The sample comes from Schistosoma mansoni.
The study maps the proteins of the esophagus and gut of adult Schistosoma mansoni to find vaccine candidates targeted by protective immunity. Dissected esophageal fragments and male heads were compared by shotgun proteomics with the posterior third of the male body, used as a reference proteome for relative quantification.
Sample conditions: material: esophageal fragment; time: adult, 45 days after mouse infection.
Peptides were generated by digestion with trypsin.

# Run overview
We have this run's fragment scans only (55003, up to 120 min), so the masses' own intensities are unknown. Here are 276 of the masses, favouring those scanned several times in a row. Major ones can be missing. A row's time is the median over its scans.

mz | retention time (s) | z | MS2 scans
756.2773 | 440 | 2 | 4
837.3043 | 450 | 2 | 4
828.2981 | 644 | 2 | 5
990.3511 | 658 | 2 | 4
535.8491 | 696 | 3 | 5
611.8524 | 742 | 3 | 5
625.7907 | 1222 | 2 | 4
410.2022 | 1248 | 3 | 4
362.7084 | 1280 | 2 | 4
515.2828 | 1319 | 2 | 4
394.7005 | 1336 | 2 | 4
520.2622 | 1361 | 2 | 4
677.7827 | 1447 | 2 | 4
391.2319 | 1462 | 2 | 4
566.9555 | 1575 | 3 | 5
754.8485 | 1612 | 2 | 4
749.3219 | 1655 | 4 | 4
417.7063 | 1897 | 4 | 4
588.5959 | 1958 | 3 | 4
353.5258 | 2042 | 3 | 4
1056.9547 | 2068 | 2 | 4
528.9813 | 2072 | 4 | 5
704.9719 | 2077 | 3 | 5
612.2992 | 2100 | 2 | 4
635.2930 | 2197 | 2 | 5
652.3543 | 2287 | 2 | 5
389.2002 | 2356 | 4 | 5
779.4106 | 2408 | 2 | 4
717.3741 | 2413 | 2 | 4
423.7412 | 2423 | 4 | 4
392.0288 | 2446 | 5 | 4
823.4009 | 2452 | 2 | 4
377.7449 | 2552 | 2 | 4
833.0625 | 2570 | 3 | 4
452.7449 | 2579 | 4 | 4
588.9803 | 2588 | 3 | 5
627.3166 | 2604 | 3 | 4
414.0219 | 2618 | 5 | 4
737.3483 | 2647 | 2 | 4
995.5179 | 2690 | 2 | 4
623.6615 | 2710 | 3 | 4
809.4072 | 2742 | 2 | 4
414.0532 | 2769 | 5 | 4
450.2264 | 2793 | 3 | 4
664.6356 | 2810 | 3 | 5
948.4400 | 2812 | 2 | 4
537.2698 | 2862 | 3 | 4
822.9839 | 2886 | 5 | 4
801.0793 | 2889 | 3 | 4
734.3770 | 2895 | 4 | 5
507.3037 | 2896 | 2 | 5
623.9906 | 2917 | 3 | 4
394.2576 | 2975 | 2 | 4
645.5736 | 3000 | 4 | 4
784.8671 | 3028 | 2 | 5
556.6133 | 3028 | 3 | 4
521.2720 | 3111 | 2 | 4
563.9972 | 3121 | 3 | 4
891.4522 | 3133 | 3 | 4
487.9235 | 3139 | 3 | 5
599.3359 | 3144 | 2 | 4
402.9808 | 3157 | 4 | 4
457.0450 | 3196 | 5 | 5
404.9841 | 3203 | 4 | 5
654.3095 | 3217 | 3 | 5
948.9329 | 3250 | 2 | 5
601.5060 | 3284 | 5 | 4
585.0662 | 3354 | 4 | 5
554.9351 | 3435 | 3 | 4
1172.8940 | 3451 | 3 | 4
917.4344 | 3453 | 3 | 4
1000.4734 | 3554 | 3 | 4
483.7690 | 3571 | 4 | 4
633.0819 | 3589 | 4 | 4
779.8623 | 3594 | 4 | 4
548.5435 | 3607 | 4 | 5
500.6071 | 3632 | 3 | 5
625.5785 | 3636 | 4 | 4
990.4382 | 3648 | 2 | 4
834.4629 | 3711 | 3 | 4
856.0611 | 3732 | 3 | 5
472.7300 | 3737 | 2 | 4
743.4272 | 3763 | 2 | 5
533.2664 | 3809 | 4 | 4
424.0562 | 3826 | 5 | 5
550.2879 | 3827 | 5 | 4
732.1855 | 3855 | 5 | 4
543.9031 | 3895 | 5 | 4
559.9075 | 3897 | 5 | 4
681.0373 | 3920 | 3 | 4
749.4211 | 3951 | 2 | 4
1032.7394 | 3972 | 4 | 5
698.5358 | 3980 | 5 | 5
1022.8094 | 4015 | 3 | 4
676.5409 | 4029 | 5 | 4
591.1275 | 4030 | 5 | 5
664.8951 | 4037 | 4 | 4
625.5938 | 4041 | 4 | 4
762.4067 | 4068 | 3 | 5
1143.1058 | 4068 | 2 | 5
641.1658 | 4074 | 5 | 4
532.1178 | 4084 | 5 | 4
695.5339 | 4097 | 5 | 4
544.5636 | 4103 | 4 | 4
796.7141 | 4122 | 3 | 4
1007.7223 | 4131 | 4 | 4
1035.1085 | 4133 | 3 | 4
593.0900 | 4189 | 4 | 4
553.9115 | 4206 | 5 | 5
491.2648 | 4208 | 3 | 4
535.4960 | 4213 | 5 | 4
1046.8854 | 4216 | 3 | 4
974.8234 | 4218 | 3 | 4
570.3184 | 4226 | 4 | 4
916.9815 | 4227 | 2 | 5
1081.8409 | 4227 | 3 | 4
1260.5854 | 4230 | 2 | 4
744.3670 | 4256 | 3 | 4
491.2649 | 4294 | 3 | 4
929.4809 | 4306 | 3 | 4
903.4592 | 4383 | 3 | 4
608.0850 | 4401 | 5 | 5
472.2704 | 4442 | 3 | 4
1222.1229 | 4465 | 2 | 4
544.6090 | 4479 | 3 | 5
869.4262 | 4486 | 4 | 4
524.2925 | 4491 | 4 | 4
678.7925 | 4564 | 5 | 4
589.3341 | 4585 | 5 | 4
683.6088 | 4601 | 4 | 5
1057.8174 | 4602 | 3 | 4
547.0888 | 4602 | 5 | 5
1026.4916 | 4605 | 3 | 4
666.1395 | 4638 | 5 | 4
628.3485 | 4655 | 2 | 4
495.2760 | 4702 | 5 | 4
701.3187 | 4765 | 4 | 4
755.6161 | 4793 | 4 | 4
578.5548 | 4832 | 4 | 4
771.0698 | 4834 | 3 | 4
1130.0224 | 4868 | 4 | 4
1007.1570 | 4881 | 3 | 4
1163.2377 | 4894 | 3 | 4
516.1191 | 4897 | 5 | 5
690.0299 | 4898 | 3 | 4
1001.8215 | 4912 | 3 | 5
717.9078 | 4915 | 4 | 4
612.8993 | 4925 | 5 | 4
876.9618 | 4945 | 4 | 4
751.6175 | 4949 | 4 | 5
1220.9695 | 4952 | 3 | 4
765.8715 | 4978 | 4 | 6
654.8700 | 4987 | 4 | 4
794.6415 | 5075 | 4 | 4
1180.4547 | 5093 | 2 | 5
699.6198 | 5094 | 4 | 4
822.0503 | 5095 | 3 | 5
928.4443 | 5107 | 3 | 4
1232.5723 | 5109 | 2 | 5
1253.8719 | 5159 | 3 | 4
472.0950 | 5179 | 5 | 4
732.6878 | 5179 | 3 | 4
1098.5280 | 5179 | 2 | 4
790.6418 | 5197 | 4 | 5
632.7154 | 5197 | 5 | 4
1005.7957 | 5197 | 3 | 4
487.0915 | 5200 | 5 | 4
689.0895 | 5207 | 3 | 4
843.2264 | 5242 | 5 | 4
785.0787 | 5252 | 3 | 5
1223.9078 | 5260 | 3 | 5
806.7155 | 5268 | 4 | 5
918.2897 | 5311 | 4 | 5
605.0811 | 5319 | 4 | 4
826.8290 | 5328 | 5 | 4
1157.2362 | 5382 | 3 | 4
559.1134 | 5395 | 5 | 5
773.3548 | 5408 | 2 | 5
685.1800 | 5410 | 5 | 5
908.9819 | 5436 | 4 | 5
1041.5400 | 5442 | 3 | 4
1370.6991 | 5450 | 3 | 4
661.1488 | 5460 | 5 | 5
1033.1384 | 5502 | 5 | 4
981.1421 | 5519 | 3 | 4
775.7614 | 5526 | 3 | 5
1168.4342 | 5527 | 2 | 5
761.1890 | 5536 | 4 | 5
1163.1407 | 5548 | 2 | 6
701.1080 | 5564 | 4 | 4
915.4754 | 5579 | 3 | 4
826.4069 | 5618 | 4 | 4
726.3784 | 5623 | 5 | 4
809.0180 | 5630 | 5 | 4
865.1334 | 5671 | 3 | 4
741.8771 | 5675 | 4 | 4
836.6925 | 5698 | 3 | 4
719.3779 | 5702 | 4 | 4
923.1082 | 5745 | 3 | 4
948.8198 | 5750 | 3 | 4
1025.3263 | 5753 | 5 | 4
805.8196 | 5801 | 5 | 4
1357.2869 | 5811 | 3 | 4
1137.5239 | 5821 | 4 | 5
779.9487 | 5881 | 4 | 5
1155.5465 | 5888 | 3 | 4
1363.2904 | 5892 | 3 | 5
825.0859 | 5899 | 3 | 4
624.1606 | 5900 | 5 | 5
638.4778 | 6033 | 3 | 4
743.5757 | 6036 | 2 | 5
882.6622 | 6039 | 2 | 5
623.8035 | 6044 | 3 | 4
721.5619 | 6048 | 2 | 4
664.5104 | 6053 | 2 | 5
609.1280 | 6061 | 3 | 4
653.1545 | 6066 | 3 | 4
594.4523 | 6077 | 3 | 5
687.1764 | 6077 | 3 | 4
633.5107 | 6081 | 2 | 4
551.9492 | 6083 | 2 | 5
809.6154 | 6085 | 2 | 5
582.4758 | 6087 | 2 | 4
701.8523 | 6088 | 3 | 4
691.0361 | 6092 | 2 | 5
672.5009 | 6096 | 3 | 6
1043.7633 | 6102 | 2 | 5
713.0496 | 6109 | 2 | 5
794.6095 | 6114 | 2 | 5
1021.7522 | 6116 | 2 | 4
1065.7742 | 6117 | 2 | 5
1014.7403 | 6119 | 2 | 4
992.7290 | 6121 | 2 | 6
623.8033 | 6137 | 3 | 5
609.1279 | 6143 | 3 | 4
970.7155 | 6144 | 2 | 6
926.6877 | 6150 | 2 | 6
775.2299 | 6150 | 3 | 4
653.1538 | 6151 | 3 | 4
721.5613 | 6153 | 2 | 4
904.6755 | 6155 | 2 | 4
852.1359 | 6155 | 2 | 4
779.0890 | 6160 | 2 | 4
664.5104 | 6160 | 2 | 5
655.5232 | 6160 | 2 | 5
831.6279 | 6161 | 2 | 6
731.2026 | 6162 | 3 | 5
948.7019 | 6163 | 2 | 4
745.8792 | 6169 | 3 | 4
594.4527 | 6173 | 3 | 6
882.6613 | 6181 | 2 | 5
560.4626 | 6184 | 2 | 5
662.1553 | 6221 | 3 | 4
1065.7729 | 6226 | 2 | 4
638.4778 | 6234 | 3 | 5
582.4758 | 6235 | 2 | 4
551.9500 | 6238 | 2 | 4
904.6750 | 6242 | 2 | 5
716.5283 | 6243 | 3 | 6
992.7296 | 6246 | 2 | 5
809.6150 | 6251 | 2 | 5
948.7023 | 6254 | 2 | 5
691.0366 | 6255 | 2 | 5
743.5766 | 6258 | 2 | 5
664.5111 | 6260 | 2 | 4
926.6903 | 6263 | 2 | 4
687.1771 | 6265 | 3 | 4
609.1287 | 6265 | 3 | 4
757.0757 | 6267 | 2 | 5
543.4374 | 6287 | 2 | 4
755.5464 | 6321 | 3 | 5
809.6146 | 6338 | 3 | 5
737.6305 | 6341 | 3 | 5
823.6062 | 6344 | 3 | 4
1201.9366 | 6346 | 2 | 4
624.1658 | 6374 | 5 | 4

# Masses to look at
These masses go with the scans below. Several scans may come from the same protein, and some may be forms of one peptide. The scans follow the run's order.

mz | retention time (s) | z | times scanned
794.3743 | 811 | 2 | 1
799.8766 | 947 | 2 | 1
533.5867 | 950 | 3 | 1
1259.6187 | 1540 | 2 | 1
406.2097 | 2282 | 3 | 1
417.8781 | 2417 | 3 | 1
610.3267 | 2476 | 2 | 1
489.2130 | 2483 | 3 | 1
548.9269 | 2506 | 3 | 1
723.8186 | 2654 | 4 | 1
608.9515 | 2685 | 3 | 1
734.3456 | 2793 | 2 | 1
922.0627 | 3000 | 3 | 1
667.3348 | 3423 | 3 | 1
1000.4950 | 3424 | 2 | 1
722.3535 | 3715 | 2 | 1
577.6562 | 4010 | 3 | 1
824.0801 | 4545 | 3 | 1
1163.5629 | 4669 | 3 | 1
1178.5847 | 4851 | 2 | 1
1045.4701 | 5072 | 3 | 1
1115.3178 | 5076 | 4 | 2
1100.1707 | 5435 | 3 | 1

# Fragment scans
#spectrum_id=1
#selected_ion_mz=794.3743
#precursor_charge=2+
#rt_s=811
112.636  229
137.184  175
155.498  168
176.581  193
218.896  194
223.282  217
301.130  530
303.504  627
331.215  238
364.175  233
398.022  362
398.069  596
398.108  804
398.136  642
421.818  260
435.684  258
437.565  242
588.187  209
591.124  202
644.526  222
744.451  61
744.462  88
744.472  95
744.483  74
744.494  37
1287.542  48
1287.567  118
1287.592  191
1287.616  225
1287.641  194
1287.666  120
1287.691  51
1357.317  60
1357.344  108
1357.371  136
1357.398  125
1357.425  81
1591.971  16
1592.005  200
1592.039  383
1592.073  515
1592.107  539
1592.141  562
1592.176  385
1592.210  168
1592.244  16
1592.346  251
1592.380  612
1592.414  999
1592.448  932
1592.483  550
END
Candidate: YHPDKNKDEDAQK
ID confidence: 30%
Lower-ranked matches: another sequence or form - 70%
Source protein: DnaJ homolog subfamily B member 9 (G4VEK3), if the peptide is right
Fragment ions: b(2) at 301.13, y(11) at 1287.62

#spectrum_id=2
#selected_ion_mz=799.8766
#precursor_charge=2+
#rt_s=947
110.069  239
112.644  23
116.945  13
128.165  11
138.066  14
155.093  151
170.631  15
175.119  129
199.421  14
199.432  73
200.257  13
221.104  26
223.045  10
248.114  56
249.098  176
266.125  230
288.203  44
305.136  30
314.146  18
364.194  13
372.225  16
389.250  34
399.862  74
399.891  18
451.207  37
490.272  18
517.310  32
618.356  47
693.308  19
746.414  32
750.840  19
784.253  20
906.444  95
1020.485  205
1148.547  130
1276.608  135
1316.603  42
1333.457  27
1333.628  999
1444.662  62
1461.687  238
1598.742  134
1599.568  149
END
Candidate: HQGQQNC(+57.02)QTQTIR
ID confidence: 99%
Lower-ranked matches: none
Source protein: DnaJ homolog subfamily B member 9 (G4VEK3)
Fragment ions: H immonium at 110.07, y(1) at 175.12, b(2)-H2O at 248.11, b(2)-NH3 at 249.10, b(2) at 266.13, y(2) at 288.20, b(3)-H2O at 305.14, int. QGQ at 314.15, y(3)-NH3 at 372.23, y(3) at 389.25, b(4) at 451.21, y(4) at 517.31, y(5) at 618.36, b(6) at 693.31, y(6) at 746.41, y(7) at 906.44, y(8) at 1020.49, y(9) at 1148.55, y(10) at 1276.61, y(11)-NH3 at 1316.60, y(11) at 1333.63, y(12)-NH3 at 1444.66, y(12) at 1461.69, p at 1598.74

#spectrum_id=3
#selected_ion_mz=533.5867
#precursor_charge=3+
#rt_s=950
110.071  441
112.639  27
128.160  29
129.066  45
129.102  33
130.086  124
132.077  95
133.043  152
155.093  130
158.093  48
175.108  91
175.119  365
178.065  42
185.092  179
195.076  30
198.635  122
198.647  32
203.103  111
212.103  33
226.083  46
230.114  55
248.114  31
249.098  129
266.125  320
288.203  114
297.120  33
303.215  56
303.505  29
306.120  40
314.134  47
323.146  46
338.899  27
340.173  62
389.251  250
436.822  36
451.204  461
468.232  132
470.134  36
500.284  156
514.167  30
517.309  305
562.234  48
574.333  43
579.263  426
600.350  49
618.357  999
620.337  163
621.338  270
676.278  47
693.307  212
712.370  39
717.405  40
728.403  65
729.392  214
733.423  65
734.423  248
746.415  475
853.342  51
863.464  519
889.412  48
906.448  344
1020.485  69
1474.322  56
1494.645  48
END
Same neutral mass as scan 2, at another charge and at about the same time. The peaks in common include scan 2's y(1), y(2), y(3), y(4), y(5), y(6), y(7) and y(8).
Candidate: HQGQQNC(+57.02)QTQTIR
ID confidence: 99%
Lower-ranked matches: none
Source protein: DnaJ homolog subfamily B member 9 (G4VEK3)
Fragment ions: H immonium at 110.07, C(cam) immonium at 133.04, y(1)-NH3 at 158.09, y(1) at 175.12, int. QT-H2O at 212.10, int. QT at 230.11, b(2)-H2O at 248.11, b(2)-NH3 at 249.10, b(2) at 266.13, y(2) at 288.20, b(3)-NH3 at 306.12, b(3) at 323.15, y(3) at 389.25, b(4) at 451.20, y(4)-NH3 at 500.28, y(4) at 517.31, b(5)-NH3 at 562.23, b(5) at 579.26, y(5)-H2O at 600.35, y(5) at 618.36, b(6)-NH3 at 676.28, b(6) at 693.31, y(6)-H2O at 728.40, y(6)-NH3 at 729.39, y(6) at 746.42, b(7) at 853.34, y(7)-NH3 at 889.41, y(7) at 906.45, y(8) at 1020.49

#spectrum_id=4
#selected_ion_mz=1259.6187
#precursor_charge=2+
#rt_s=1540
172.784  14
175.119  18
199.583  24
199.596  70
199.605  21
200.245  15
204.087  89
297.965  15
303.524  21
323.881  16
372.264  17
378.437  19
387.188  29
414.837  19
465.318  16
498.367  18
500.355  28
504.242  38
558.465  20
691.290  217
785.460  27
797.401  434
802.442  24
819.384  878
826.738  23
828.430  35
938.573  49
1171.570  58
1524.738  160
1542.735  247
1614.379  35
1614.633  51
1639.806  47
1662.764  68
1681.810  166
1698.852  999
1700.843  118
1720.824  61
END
Candidate: none found

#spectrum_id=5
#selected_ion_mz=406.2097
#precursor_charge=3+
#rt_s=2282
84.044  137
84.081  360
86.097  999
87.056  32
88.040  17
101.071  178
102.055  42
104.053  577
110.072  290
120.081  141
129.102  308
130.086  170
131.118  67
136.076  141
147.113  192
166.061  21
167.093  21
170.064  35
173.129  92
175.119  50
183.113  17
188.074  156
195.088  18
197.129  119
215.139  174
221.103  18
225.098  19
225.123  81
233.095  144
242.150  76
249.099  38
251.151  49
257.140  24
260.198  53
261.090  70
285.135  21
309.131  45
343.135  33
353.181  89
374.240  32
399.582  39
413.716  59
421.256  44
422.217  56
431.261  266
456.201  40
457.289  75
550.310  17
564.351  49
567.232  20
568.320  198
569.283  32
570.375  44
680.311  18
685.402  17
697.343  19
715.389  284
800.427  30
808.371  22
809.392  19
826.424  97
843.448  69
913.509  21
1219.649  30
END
Candidate: MELQFHGNLK
ID confidence: 99%
Lower-ranked matches: none
Source protein: Integrin (A0A5K4F239)
Fragment ions: E-H2O immonium at 84.04, K-NH3 immonium at 84.08, L/I immonium at 86.10, N immonium at 87.06, Q immonium at 101.07, E immonium at 102.06, M immonium at 104.05, H immonium at 110.07, F immonium at 120.08, y(1)-H2O at 129.10, y(1)-NH3 at 130.09, y(1) at 147.11, int. HG-CO at 167.09, int. HG at 195.09, a(2) at 233.10, int. LQ at 242.15, int. FH-CO at 257.14, y(2) at 260.20, b(2) at 261.09, int. FH at 285.14, int. HGN at 309.13, y(3) at 374.24, y(7)-NH3++ at 413.72, int. HGNL at 422.22, y(4) at 431.26, int. FHGN at 456.20, y(5) at 568.32, y(6) at 715.39, y(7)-NH3 at 826.42, y(7) at 843.45

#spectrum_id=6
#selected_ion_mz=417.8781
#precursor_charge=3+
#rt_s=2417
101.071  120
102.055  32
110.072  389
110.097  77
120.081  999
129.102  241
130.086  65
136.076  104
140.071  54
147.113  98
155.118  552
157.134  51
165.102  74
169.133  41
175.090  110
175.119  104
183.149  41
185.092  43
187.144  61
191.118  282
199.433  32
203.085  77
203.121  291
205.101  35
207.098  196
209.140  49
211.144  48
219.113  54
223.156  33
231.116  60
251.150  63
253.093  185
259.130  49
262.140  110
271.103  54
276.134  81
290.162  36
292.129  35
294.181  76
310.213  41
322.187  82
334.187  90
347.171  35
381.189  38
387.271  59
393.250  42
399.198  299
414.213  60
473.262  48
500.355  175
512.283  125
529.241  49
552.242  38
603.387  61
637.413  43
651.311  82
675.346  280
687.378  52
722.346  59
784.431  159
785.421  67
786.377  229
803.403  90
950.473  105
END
Candidate: VMAFQYIHDK
ID confidence: 99%
Lower-ranked matches: none
Source protein: Integrin (A0A5K4F239)
Fragment ions: Q immonium at 101.07, H immonium at 110.07, F immonium at 120.08, y(1)-H2O at 129.10, y(1)-NH3 at 130.09, Y immonium at 136.08, y(1) at 147.11, int. MA-CO at 175.09, int. AF-CO at 191.12, int. MA at 203.09, a(2) at 203.12, int. AF at 219.11, int. IH-CO at 223.16, b(2) at 231.12, int. IH at 251.15, int. HD at 253.09, y(2) at 262.14, int. FQ at 276.13, int. QY at 292.13, int. AFQ at 347.17, y(3)-H2O at 381.19, y(3) at 399.20, int. YIH at 414.21, y(4) at 512.28, int. YIHD at 529.24, y(5) at 675.35, y(6)-NH3 at 786.38, y(6) at 803.40, y(7) at 950.47

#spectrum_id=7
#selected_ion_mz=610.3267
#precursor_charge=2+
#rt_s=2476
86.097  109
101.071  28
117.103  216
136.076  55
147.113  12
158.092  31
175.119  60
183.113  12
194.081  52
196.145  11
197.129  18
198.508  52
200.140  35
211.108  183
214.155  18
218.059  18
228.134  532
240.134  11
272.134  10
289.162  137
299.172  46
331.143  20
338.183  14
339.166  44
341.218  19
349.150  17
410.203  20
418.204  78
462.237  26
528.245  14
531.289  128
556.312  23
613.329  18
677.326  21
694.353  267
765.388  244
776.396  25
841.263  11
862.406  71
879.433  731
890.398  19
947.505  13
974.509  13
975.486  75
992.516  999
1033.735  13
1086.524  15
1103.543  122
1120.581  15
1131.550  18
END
Candidate: VQINAYIENR
ID confidence: 99%
Lower-ranked matches: none
Source protein: CD36-like class B scavenger receptor (A0A3Q0KCC0)
Fragment ions: L/I immonium at 86.10, Q immonium at 101.07, Y immonium at 136.08, y(1)-NH3 at 158.09, y(1) at 175.12, a(2) at 200.14, b(2)-NH3 at 211.11, b(2) at 228.13, y(2)-NH3 at 272.13, y(2) at 289.16, int. INA at 299.17, y(5)-NH3++ at 339.17, b(3) at 341.22, int. NAY at 349.15, y(3) at 418.20, int. INAY at 462.24, y(4) at 531.29, y(5)-NH3 at 677.33, y(5) at 694.35, y(6) at 765.39, y(7)-NH3 at 862.41, y(7) at 879.43, y(8)-H2O at 974.51, y(8)-NH3 at 975.49, y(8) at 992.52, y(9)-NH3 at 1103.54, y(9) at 1120.58
Probable co-eluting peptide: GC(+57.02)LLYGPPGTGK (2+), giving y(1) at 147.11, b(2) at 218.06, b(3) at 331.14, y(6) at 556.31, y(7) at 613.33, y(8) at 776.40

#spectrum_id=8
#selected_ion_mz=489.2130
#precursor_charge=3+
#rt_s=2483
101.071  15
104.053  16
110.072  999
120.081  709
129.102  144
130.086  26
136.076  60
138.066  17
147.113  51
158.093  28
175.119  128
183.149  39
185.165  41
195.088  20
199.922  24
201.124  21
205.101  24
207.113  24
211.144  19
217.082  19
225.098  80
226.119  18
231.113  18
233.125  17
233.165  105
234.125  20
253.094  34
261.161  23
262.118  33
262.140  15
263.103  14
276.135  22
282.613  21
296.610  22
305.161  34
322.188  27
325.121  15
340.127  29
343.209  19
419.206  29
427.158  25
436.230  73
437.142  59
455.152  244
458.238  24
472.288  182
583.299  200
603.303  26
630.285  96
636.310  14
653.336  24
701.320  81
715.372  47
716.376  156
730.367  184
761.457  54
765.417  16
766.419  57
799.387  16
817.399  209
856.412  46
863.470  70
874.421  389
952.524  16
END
Candidate: HSDDHGSFFNFR
ID confidence: 99%
Lower-ranked matches: none
Source protein: DnaJ homolog subfamily B member 9 (G4VEK3)
Fragment ions: H immonium at 110.07, F immonium at 120.08, y(1)-NH3 at 158.09, y(1) at 175.12, int. HG at 195.09, b(2) at 225.10, int. FN-CO at 234.13, int. DH at 253.09, int. FN at 262.12, b(5)++ at 296.61, y(2)-NH3 at 305.16, y(2) at 322.19, b(6)++ at 325.12, b(3) at 340.13, y(3)-NH3 at 419.21, a(4) at 427.16, y(3) at 436.23, b(4)-H2O at 437.14, b(4) at 455.15, y(4) at 583.30, y(5) at 730.37, y(6)-H2O at 799.39, y(6) at 817.40, y(7)-H2O at 856.41, y(7) at 874.42

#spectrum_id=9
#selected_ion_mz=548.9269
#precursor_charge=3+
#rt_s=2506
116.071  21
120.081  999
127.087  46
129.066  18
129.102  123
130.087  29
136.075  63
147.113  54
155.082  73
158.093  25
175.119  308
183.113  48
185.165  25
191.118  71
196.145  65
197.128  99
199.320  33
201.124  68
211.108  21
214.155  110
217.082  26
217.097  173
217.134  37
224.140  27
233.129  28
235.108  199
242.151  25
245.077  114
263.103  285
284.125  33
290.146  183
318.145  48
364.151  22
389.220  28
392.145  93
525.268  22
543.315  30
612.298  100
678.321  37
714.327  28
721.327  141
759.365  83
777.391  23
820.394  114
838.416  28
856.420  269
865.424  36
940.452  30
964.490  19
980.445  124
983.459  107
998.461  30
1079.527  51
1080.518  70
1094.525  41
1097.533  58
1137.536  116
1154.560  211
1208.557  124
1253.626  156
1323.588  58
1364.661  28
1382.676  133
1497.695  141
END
Candidate: FDEVGPYVYREDR
ID confidence: 99%
Lower-ranked matches: none
Source protein: CD36-like class B scavenger receptor (A0A3Q0KCC0)
Fragment ions: F immonium at 120.08, int. GP-CO at 127.09, Y immonium at 136.08, int. GP at 155.08, y(1)-NH3 at 158.09, y(1) at 175.12, int. DE-CO at 217.08, a(2) at 235.11, int. DE at 245.08, b(2) at 263.10, y(2) at 290.15, int. GPY at 318.15, a(3) at 364.15, b(3) at 392.15, b(11)++ at 678.32, y(5)-NH3 at 721.33, y(6)-NH3 at 820.39, y(7)-NH3 at 983.46, y(8)-H2O at 1079.53, y(8)-NH3 at 1080.52, y(8) at 1097.53, y(9)-NH3 at 1137.54, y(9) at 1154.56, y(10) at 1253.63, y(11)-H2O at 1364.66, y(11) at 1382.68, y(12) at 1497.70

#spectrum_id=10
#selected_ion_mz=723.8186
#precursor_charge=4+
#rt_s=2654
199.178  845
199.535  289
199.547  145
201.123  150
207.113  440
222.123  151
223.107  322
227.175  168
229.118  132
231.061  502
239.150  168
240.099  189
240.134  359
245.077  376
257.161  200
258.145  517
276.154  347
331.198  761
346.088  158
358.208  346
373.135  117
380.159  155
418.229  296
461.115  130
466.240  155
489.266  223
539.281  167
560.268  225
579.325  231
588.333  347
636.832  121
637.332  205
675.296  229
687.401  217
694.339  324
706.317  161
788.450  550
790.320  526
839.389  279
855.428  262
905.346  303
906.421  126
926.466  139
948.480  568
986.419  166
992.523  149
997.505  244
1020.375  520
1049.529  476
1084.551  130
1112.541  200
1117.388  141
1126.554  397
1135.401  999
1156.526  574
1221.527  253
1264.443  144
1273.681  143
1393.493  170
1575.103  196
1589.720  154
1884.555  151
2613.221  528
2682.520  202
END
Candidate: KQTSDDDDDDEQIDPIRPDFEAAEK
ID confidence: 99%
Lower-ranked matches: none
Source protein: Phosphatidate cytidylyltransferase (G4VKI9)
Fragment ions: b(2)-H2O at 239.15, b(2)-NH3 at 240.13, b(2) at 257.16, y(2)-H2O at 258.15, y(2) at 276.15, int. DDD at 346.09, b(3) at 358.21, int. DEQ at 373.14, y(4) at 418.23, int. DDDD at 461.12, b(5) at 560.27, int. PIRPD at 579.33, y(11)++ at 636.83, b(6) at 675.30, y(6) at 694.34, b(7) at 790.32, b(8) at 905.35, y(8) at 906.42, b(9) at 1020.38, b(10)-H2O at 1117.39, b(10) at 1135.40, b(11) at 1264.44

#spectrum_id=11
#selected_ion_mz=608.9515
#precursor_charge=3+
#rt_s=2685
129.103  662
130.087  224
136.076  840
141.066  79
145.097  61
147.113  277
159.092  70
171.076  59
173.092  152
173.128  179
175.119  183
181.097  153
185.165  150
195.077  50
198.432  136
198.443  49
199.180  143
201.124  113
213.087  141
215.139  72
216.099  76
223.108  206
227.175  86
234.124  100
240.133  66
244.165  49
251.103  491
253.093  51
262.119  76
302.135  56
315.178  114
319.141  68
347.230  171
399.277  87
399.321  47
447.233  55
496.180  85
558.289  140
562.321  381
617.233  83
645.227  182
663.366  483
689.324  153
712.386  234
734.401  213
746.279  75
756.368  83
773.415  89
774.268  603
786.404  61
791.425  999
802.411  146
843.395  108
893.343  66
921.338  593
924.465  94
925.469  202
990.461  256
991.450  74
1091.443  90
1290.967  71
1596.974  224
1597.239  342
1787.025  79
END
Candidate: DYNDHEFLGATSQSIK
ID confidence: 99%
Lower-ranked matches: none
Source protein: Integrin (A0A5K4F239)
Fragment ions: y(1)-H2O at 129.10, y(1)-NH3 at 130.09, Y immonium at 136.08, int. AT-CO at 145.10, y(1) at 147.11, int. AT at 173.09, int. SI-CO at 173.13, int. SI at 201.12, int. SQ at 216.10, a(2) at 251.10, int. DH at 253.09, y(3) at 347.23, int. NDHE at 496.18, y(5) at 562.32, a(5) at 617.23, b(5) at 645.23, y(6) at 663.37, y(7) at 734.40, a(6) at 746.28, y(8)-H2O at 773.42, b(6) at 774.27, y(8) at 791.43, a(7) at 893.34, b(7) at 921.34, b(9) at 1091.44

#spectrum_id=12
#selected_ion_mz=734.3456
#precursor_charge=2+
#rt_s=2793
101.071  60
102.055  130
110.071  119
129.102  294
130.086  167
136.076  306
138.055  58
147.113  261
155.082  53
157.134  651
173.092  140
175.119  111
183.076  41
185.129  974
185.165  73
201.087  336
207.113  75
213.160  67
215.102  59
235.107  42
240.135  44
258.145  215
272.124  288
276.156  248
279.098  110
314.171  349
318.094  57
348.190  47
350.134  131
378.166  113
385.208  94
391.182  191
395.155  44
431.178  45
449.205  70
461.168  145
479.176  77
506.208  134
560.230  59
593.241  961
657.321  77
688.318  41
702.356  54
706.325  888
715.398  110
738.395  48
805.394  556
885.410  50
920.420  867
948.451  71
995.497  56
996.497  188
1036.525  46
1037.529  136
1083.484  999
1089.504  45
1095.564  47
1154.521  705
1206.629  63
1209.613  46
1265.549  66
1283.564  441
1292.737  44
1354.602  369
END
Candidate: IAEAYDVLSDDEK
ID confidence: 99%
Lower-ranked matches: none
Source protein: DnaJ homolog subfamily B member 9 (G4VEK3)
Fragment ions: E immonium at 102.06, y(1)-H2O at 129.10, y(1)-NH3 at 130.09, Y immonium at 136.08, y(1) at 147.11, a(2) at 157.13, int. AE-CO at 173.09, int. AE-H2O at 183.08, b(2) at 185.13, int. VL-CO at 185.17, int. AE at 201.09, int. AY-CO at 207.11, int. VL at 213.16, int. DV at 215.10, int. AY at 235.11, y(2)-H2O at 258.15, int. AEA at 272.12, y(2) at 276.16, int. YD at 279.10, b(3) at 314.17, int. SDD at 318.09, int. AYD at 350.13, int. YDV at 378.17, b(4) at 385.21, y(3) at 391.18, int. LSDD at 431.18, int. AYDV at 449.21, int. EAYD at 479.18, y(4) at 506.21, y(5) at 593.24, y(6)-H2O at 688.32, y(6) at 706.33, y(7) at 805.39, y(8) at 920.42, y(9) at 1083.48, y(10) at 1154.52, y(11)-H2O at 1265.55, y(11) at 1283.56, y(12) at 1354.60

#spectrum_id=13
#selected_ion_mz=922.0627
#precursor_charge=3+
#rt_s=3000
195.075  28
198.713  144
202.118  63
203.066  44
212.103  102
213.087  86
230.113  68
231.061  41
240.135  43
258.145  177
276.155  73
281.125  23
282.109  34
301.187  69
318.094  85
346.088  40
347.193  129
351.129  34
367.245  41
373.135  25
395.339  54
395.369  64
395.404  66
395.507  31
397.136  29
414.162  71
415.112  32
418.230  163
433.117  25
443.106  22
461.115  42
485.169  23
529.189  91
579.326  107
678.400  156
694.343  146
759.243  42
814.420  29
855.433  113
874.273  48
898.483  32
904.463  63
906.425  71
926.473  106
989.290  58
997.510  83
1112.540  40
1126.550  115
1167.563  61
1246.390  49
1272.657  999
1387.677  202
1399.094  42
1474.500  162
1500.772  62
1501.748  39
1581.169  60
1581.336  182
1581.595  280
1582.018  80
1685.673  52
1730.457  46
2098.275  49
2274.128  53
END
Compared with scan 10, this peptide measures about 128.08 Da lighter. Recurring here: that scan's y(2), y(4), y(6) and y(8).
Candidate: QTSDDDDDDEQIDPIRPDFEAAEK
ID confidence: 90%
Lower-ranked matches: none
Source protein: Phosphatidate cytidylyltransferase (G4VKI9)
Fragment ions: a(2) at 202.12, int. SD at 203.07, b(2)-H2O at 212.10, b(2)-NH3 at 213.09, b(2) at 230.11, int. DD at 231.06, y(2)-H2O at 258.15, y(2) at 276.16, int. SDD at 318.09, int. DDD at 346.09, y(3) at 347.19, int. PIR at 367.25, int. DEQ at 373.14, b(4)-H2O at 414.16, y(4) at 418.23, int. SDDD at 433.12, int. DDDD at 461.12, b(5)-H2O at 529.19, int. PIRPD at 579.33, y(6) at 694.34, b(7)-H2O at 759.24, b(8)-H2O at 874.27, y(8) at 906.43, b(9)-H2O at 989.29, b(11)-H2O at 1246.39, y(11) at 1272.66, y(12) at 1387.68, b(13)-H2O at 1474.50, y(13) at 1500.77

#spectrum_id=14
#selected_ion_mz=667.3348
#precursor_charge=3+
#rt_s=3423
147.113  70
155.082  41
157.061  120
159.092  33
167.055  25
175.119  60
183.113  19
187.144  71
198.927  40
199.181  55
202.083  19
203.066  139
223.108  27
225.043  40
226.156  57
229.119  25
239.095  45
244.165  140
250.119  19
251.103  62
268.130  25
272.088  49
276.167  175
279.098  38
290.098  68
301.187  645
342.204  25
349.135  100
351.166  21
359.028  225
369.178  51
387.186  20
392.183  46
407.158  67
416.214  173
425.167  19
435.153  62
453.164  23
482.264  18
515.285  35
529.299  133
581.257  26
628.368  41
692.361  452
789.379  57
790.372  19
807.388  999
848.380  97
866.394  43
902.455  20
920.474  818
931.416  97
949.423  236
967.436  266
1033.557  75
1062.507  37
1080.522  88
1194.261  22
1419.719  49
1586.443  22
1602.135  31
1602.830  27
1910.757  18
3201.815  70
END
Candidate: SDSYKPSTTIIDYLDGPK
ID confidence: 99%
Lower-ranked matches: none
Source protein: Integrin (A0A5K4F239)
Fragment ions: y(1) at 147.11, int. GP at 155.08, b(2) at 203.07, int. SY-CO at 223.11, y(2)-H2O at 226.16, int. ID at 229.12, y(2) at 244.17, int. SY at 251.10, b(3)-H2O at 272.09, int. DY at 279.10, b(3) at 290.10, y(3) at 301.19, int. IID at 342.20, int. PSTT at 387.19, int. IDY at 392.18, y(4) at 416.21, a(4) at 425.17, b(4)-H2O at 435.15, b(4) at 453.16, y(5) at 529.30, b(5) at 581.26, y(6) at 692.36, y(7)-H2O at 789.38, y(7) at 807.39, b(8)-H2O at 848.38, b(8) at 866.39, y(8)-H2O at 902.46, y(8) at 920.47, b(9)-H2O at 949.42, b(9) at 967.44, y(9) at 1033.56, b(10)-H2O at 1062.51, b(10) at 1080.52

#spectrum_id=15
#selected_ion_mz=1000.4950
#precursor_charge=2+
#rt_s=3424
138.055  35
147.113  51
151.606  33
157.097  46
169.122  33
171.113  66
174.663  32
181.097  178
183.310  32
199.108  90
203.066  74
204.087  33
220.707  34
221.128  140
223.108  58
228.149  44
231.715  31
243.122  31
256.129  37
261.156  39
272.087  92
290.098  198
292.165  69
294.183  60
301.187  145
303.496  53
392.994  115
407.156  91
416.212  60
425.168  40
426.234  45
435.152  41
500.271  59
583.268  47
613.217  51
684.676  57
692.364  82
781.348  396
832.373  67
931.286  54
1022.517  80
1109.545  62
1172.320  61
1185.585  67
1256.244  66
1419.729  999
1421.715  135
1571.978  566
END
Same neutral mass as scan 14, at another charge and at about the same time. Recurring here: scan 14's b(2), b(3), y(1), y(3), y(4) and y(6).
Candidate: SDSYKPSTTIIDYLDGPK
ID confidence: 90%
Lower-ranked matches: none
Source protein: Integrin (A0A5K4F239)
Fragment ions: y(1) at 147.11, b(2) at 203.07, b(3)-H2O at 272.09, b(3) at 290.10, y(3) at 301.19, y(4) at 416.21, b(4)-H2O at 435.15, int. PSTTI at 500.27, y(6) at 692.36, y(13) at 1419.73

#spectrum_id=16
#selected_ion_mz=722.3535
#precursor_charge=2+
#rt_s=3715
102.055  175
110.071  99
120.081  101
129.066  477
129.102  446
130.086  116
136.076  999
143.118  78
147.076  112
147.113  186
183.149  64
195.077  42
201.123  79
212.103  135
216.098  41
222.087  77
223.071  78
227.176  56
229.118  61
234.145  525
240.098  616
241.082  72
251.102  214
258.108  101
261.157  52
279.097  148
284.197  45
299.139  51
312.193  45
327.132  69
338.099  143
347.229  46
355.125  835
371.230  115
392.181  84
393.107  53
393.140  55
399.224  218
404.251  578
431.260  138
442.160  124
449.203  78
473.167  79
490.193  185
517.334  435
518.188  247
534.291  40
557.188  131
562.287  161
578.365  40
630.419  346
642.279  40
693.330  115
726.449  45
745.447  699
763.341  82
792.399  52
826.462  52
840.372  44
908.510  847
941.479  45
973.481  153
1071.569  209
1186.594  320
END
Candidate: EQDYYDILGISK
ID confidence: 99%
Lower-ranked matches: none
Source protein: DnaJ homolog subfamily B member 9 (G4VEK3)
Fragment ions: a(1) at 102.06, y(1)-H2O at 129.10, y(1)-NH3 at 130.09, Y immonium at 136.08, y(1) at 147.11, int. IS at 201.12, int. IL at 227.18, int. DI at 229.12, y(2) at 234.15, b(2)-H2O at 240.10, b(2)-NH3 at 241.08, int. DY-CO at 251.10, b(2) at 258.11, int. DY at 279.10, int. ILG at 284.20, int. YY-CO at 299.14, int. YY at 327.13, y(3) at 347.23, b(3)-H2O at 355.13, int. LGIS at 371.23, int. YDI at 392.18, int. DILG at 399.22, y(4) at 404.25, int. DYY at 442.16, y(5) at 517.33, b(4)-H2O at 518.19, int. DYYD at 557.19, y(6) at 630.42, y(7) at 745.45, y(8) at 908.51, y(9) at 1071.57, y(10) at 1186.59

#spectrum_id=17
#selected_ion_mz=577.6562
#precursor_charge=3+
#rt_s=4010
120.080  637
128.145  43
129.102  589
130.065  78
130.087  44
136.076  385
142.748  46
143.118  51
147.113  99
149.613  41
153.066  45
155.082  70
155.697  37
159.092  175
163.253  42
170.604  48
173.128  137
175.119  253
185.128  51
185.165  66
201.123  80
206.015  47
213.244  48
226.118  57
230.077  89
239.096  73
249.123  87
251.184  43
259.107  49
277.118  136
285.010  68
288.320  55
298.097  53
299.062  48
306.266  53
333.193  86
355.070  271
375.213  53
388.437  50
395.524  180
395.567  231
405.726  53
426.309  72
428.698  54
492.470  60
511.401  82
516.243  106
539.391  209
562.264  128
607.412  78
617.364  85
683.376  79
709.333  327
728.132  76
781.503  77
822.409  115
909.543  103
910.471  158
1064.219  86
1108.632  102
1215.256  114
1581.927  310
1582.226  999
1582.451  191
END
Candidate: KLAILPGSEIFDNWK
ID confidence: 99%
Lower-ranked matches: none
Source protein: CD36-like class B scavenger receptor (A0A3Q0KCC0)
Fragment ions: F immonium at 120.08, y(1)-H2O at 129.10, y(1)-NH3 at 130.09, y(1) at 147.11, W immonium at 159.09, y(2) at 333.19, b(4) at 426.31, a(5) at 511.40, b(5) at 539.39, y(4) at 562.26, y(5) at 709.33, y(6) at 822.41, b(9) at 909.54

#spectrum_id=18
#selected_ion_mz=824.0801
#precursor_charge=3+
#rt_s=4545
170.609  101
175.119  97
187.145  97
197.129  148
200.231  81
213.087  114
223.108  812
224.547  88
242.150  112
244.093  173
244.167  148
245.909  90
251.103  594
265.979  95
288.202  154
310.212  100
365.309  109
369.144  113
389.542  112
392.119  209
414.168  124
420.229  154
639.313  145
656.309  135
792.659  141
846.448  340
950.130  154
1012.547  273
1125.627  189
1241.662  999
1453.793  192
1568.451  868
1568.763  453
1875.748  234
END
Candidate: SYYLPDYDNTLIIFIEHEPK
ID confidence: 90%
Lower-ranked matches: none
Source protein: Proteasome assembly chaperone 1 (A0A3Q0KR33)
Fragment ions: a(2) at 223.11, y(2) at 244.17, b(2) at 251.10, b(3) at 414.17, y(5) at 639.31, y(8) at 1012.55, y(9) at 1125.63, y(12) at 1453.79

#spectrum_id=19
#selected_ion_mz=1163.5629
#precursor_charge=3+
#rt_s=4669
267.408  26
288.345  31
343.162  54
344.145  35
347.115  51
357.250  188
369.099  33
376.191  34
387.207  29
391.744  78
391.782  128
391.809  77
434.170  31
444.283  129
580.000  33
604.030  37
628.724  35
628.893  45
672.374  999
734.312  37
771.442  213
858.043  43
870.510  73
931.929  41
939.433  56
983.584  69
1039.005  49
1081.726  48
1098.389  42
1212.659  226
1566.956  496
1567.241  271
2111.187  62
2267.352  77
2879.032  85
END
Candidate: NSPDFGAHLPSYTDDLDFNGINDLVVPMSPIK
ID confidence: 90%
Lower-ranked matches: none
Source protein: Integrin (A0A5K4F239)
Fragment ions: int. IND at 343.16, int. DDL at 344.15, y(3) at 357.25, int. DFNG at 434.17, y(4) at 444.28, y(6) at 672.37, y(7) at 771.44, y(8) at 870.51, b(9) at 939.43, y(9) at 983.58, y(11) at 1212.66

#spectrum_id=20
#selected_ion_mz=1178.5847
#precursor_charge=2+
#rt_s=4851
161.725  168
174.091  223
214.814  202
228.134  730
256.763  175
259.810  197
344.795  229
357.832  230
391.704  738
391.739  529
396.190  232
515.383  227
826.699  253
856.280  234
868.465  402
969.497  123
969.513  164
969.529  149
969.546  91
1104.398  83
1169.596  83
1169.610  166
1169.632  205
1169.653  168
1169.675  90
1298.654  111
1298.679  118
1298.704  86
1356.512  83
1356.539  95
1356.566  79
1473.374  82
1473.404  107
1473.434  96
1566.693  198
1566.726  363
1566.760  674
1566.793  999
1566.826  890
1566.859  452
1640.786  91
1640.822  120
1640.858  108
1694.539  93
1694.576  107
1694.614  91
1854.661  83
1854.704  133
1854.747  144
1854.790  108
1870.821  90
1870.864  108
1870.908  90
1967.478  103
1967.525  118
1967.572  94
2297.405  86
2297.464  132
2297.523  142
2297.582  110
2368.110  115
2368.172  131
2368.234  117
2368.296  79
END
Candidate: INIEDMNDLESITGGVFIGYR
ID confidence: 90%
Lower-ranked matches: none
Source protein: Integrin (A0A5K4F239)
Fragment ions: b(2) at 228.13, y(8) at 868.47, y(9) at 969.51, y(11) at 1169.63, y(12) at 1298.68, y(15) at 1640.82

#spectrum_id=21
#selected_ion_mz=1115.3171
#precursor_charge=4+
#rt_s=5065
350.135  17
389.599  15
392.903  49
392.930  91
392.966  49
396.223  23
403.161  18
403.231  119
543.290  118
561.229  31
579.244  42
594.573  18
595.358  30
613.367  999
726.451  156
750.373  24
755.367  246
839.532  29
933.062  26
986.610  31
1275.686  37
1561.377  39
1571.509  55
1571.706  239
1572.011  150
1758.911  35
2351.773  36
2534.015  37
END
Candidate: no reliable match

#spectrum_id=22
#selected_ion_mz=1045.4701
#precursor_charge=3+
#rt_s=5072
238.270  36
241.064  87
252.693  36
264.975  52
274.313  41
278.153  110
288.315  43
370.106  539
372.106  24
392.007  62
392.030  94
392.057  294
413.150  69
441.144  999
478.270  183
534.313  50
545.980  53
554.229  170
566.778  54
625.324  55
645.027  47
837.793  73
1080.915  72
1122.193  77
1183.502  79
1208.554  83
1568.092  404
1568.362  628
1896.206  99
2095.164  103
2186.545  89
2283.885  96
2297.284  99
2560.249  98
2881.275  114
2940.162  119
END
Candidate: no confident match

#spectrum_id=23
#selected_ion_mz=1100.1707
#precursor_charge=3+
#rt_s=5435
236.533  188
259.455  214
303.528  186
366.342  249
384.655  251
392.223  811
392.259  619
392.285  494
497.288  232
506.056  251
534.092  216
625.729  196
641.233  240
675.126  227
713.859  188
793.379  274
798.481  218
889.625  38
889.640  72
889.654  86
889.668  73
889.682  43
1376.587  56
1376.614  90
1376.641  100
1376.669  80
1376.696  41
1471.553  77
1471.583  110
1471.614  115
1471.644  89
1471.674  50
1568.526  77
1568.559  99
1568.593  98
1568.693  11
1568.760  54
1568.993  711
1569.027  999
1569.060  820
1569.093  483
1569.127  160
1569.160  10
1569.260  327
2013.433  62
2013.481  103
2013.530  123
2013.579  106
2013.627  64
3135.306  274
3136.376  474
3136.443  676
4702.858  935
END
Candidate: not identified

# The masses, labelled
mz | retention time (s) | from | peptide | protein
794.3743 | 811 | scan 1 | YHPDKNKDEDAQK (only a guess) | DnaJ homolog subfamily B member 9 (G4VEK3), if the peptide is right
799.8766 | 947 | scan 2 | HQGQQNC(+57.02)QTQTIR | DnaJ homolog subfamily B member 9 (G4VEK3)
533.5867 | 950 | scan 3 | HQGQQNC(+57.02)QTQTIR | DnaJ homolog subfamily B member 9 (G4VEK3)
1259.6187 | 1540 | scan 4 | unknown | -
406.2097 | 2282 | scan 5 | MELQFHGNLK | Integrin (A0A5K4F239)
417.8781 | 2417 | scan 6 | VMAFQYIHDK | Integrin (A0A5K4F239)
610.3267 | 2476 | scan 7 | VQINAYIENR | CD36-like class B scavenger receptor (A0A3Q0KCC0)
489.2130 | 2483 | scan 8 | HSDDHGSFFNFR | DnaJ homolog subfamily B member 9 (G4VEK3)
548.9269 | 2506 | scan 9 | FDEVGPYVYREDR | CD36-like class B scavenger receptor (A0A3Q0KCC0)
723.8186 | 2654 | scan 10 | KQTSDDDDDDEQIDPIRPDFEAAEK | Phosphatidate cytidylyltransferase (G4VKI9)
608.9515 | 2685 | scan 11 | DYNDHEFLGATSQSIK | Integrin (A0A5K4F239)
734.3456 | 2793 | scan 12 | IAEAYDVLSDDEK | DnaJ homolog subfamily B member 9 (G4VEK3)
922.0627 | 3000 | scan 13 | QTSDDDDDDEQIDPIRPDFEAAEK | Phosphatidate cytidylyltransferase (G4VKI9)
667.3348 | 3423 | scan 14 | SDSYKPSTTIIDYLDGPK | Integrin (A0A5K4F239)
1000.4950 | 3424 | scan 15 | SDSYKPSTTIIDYLDGPK | Integrin (A0A5K4F239)
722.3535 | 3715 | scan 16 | EQDYYDILGISK | DnaJ homolog subfamily B member 9 (G4VEK3)
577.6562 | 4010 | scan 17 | KLAILPGSEIFDNWK | CD36-like class B scavenger receptor (A0A3Q0KCC0)
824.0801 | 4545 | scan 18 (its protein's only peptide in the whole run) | SYYLPDYDNTLIIFIEHEPK | Proteasome assembly chaperone 1 (A0A3Q0KR33) (rests on one peptide)
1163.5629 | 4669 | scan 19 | NSPDFGAHLPSYTDDLDFNGINDLVVPMSPIK | Integrin (A0A5K4F239)
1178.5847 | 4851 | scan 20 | INIEDMNDLESITGGVFIGYR | Integrin (A0A5K4F239)
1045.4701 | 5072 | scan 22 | unknown | -
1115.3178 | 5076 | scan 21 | unknown | -
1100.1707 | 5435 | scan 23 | unknown | -

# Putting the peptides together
- Scans 2, 3, 8, 12 and 16: 4 peptides of DnaJ homolog subfamily B member 9 (G4VEK3). These scans cover residues 25-36, 71-83, 124-135 and 168-180 of its 192 residues. Scan 1 may belong here too.
- Scans 5, 6, 11, 14, 15, 19 and 20: 6 peptides of Integrin (A0A5K4F239). These scans cover residues 204-219, 482-499, 562-593, 713-733, 800-809 and 861-870 of its 1467 residues.
- Scans 7, 9 and 17: 3 peptides of CD36-like class B scavenger receptor (A0A3Q0KCC0). These scans cover residues 44-58, 87-99 and 396-405 of its 545 residues.
- Scans 10 and 13: 2 peptides of Phosphatidate cytidylyltransferase (G4VKI9). These scans cover residues 44-68 of its 506 residues.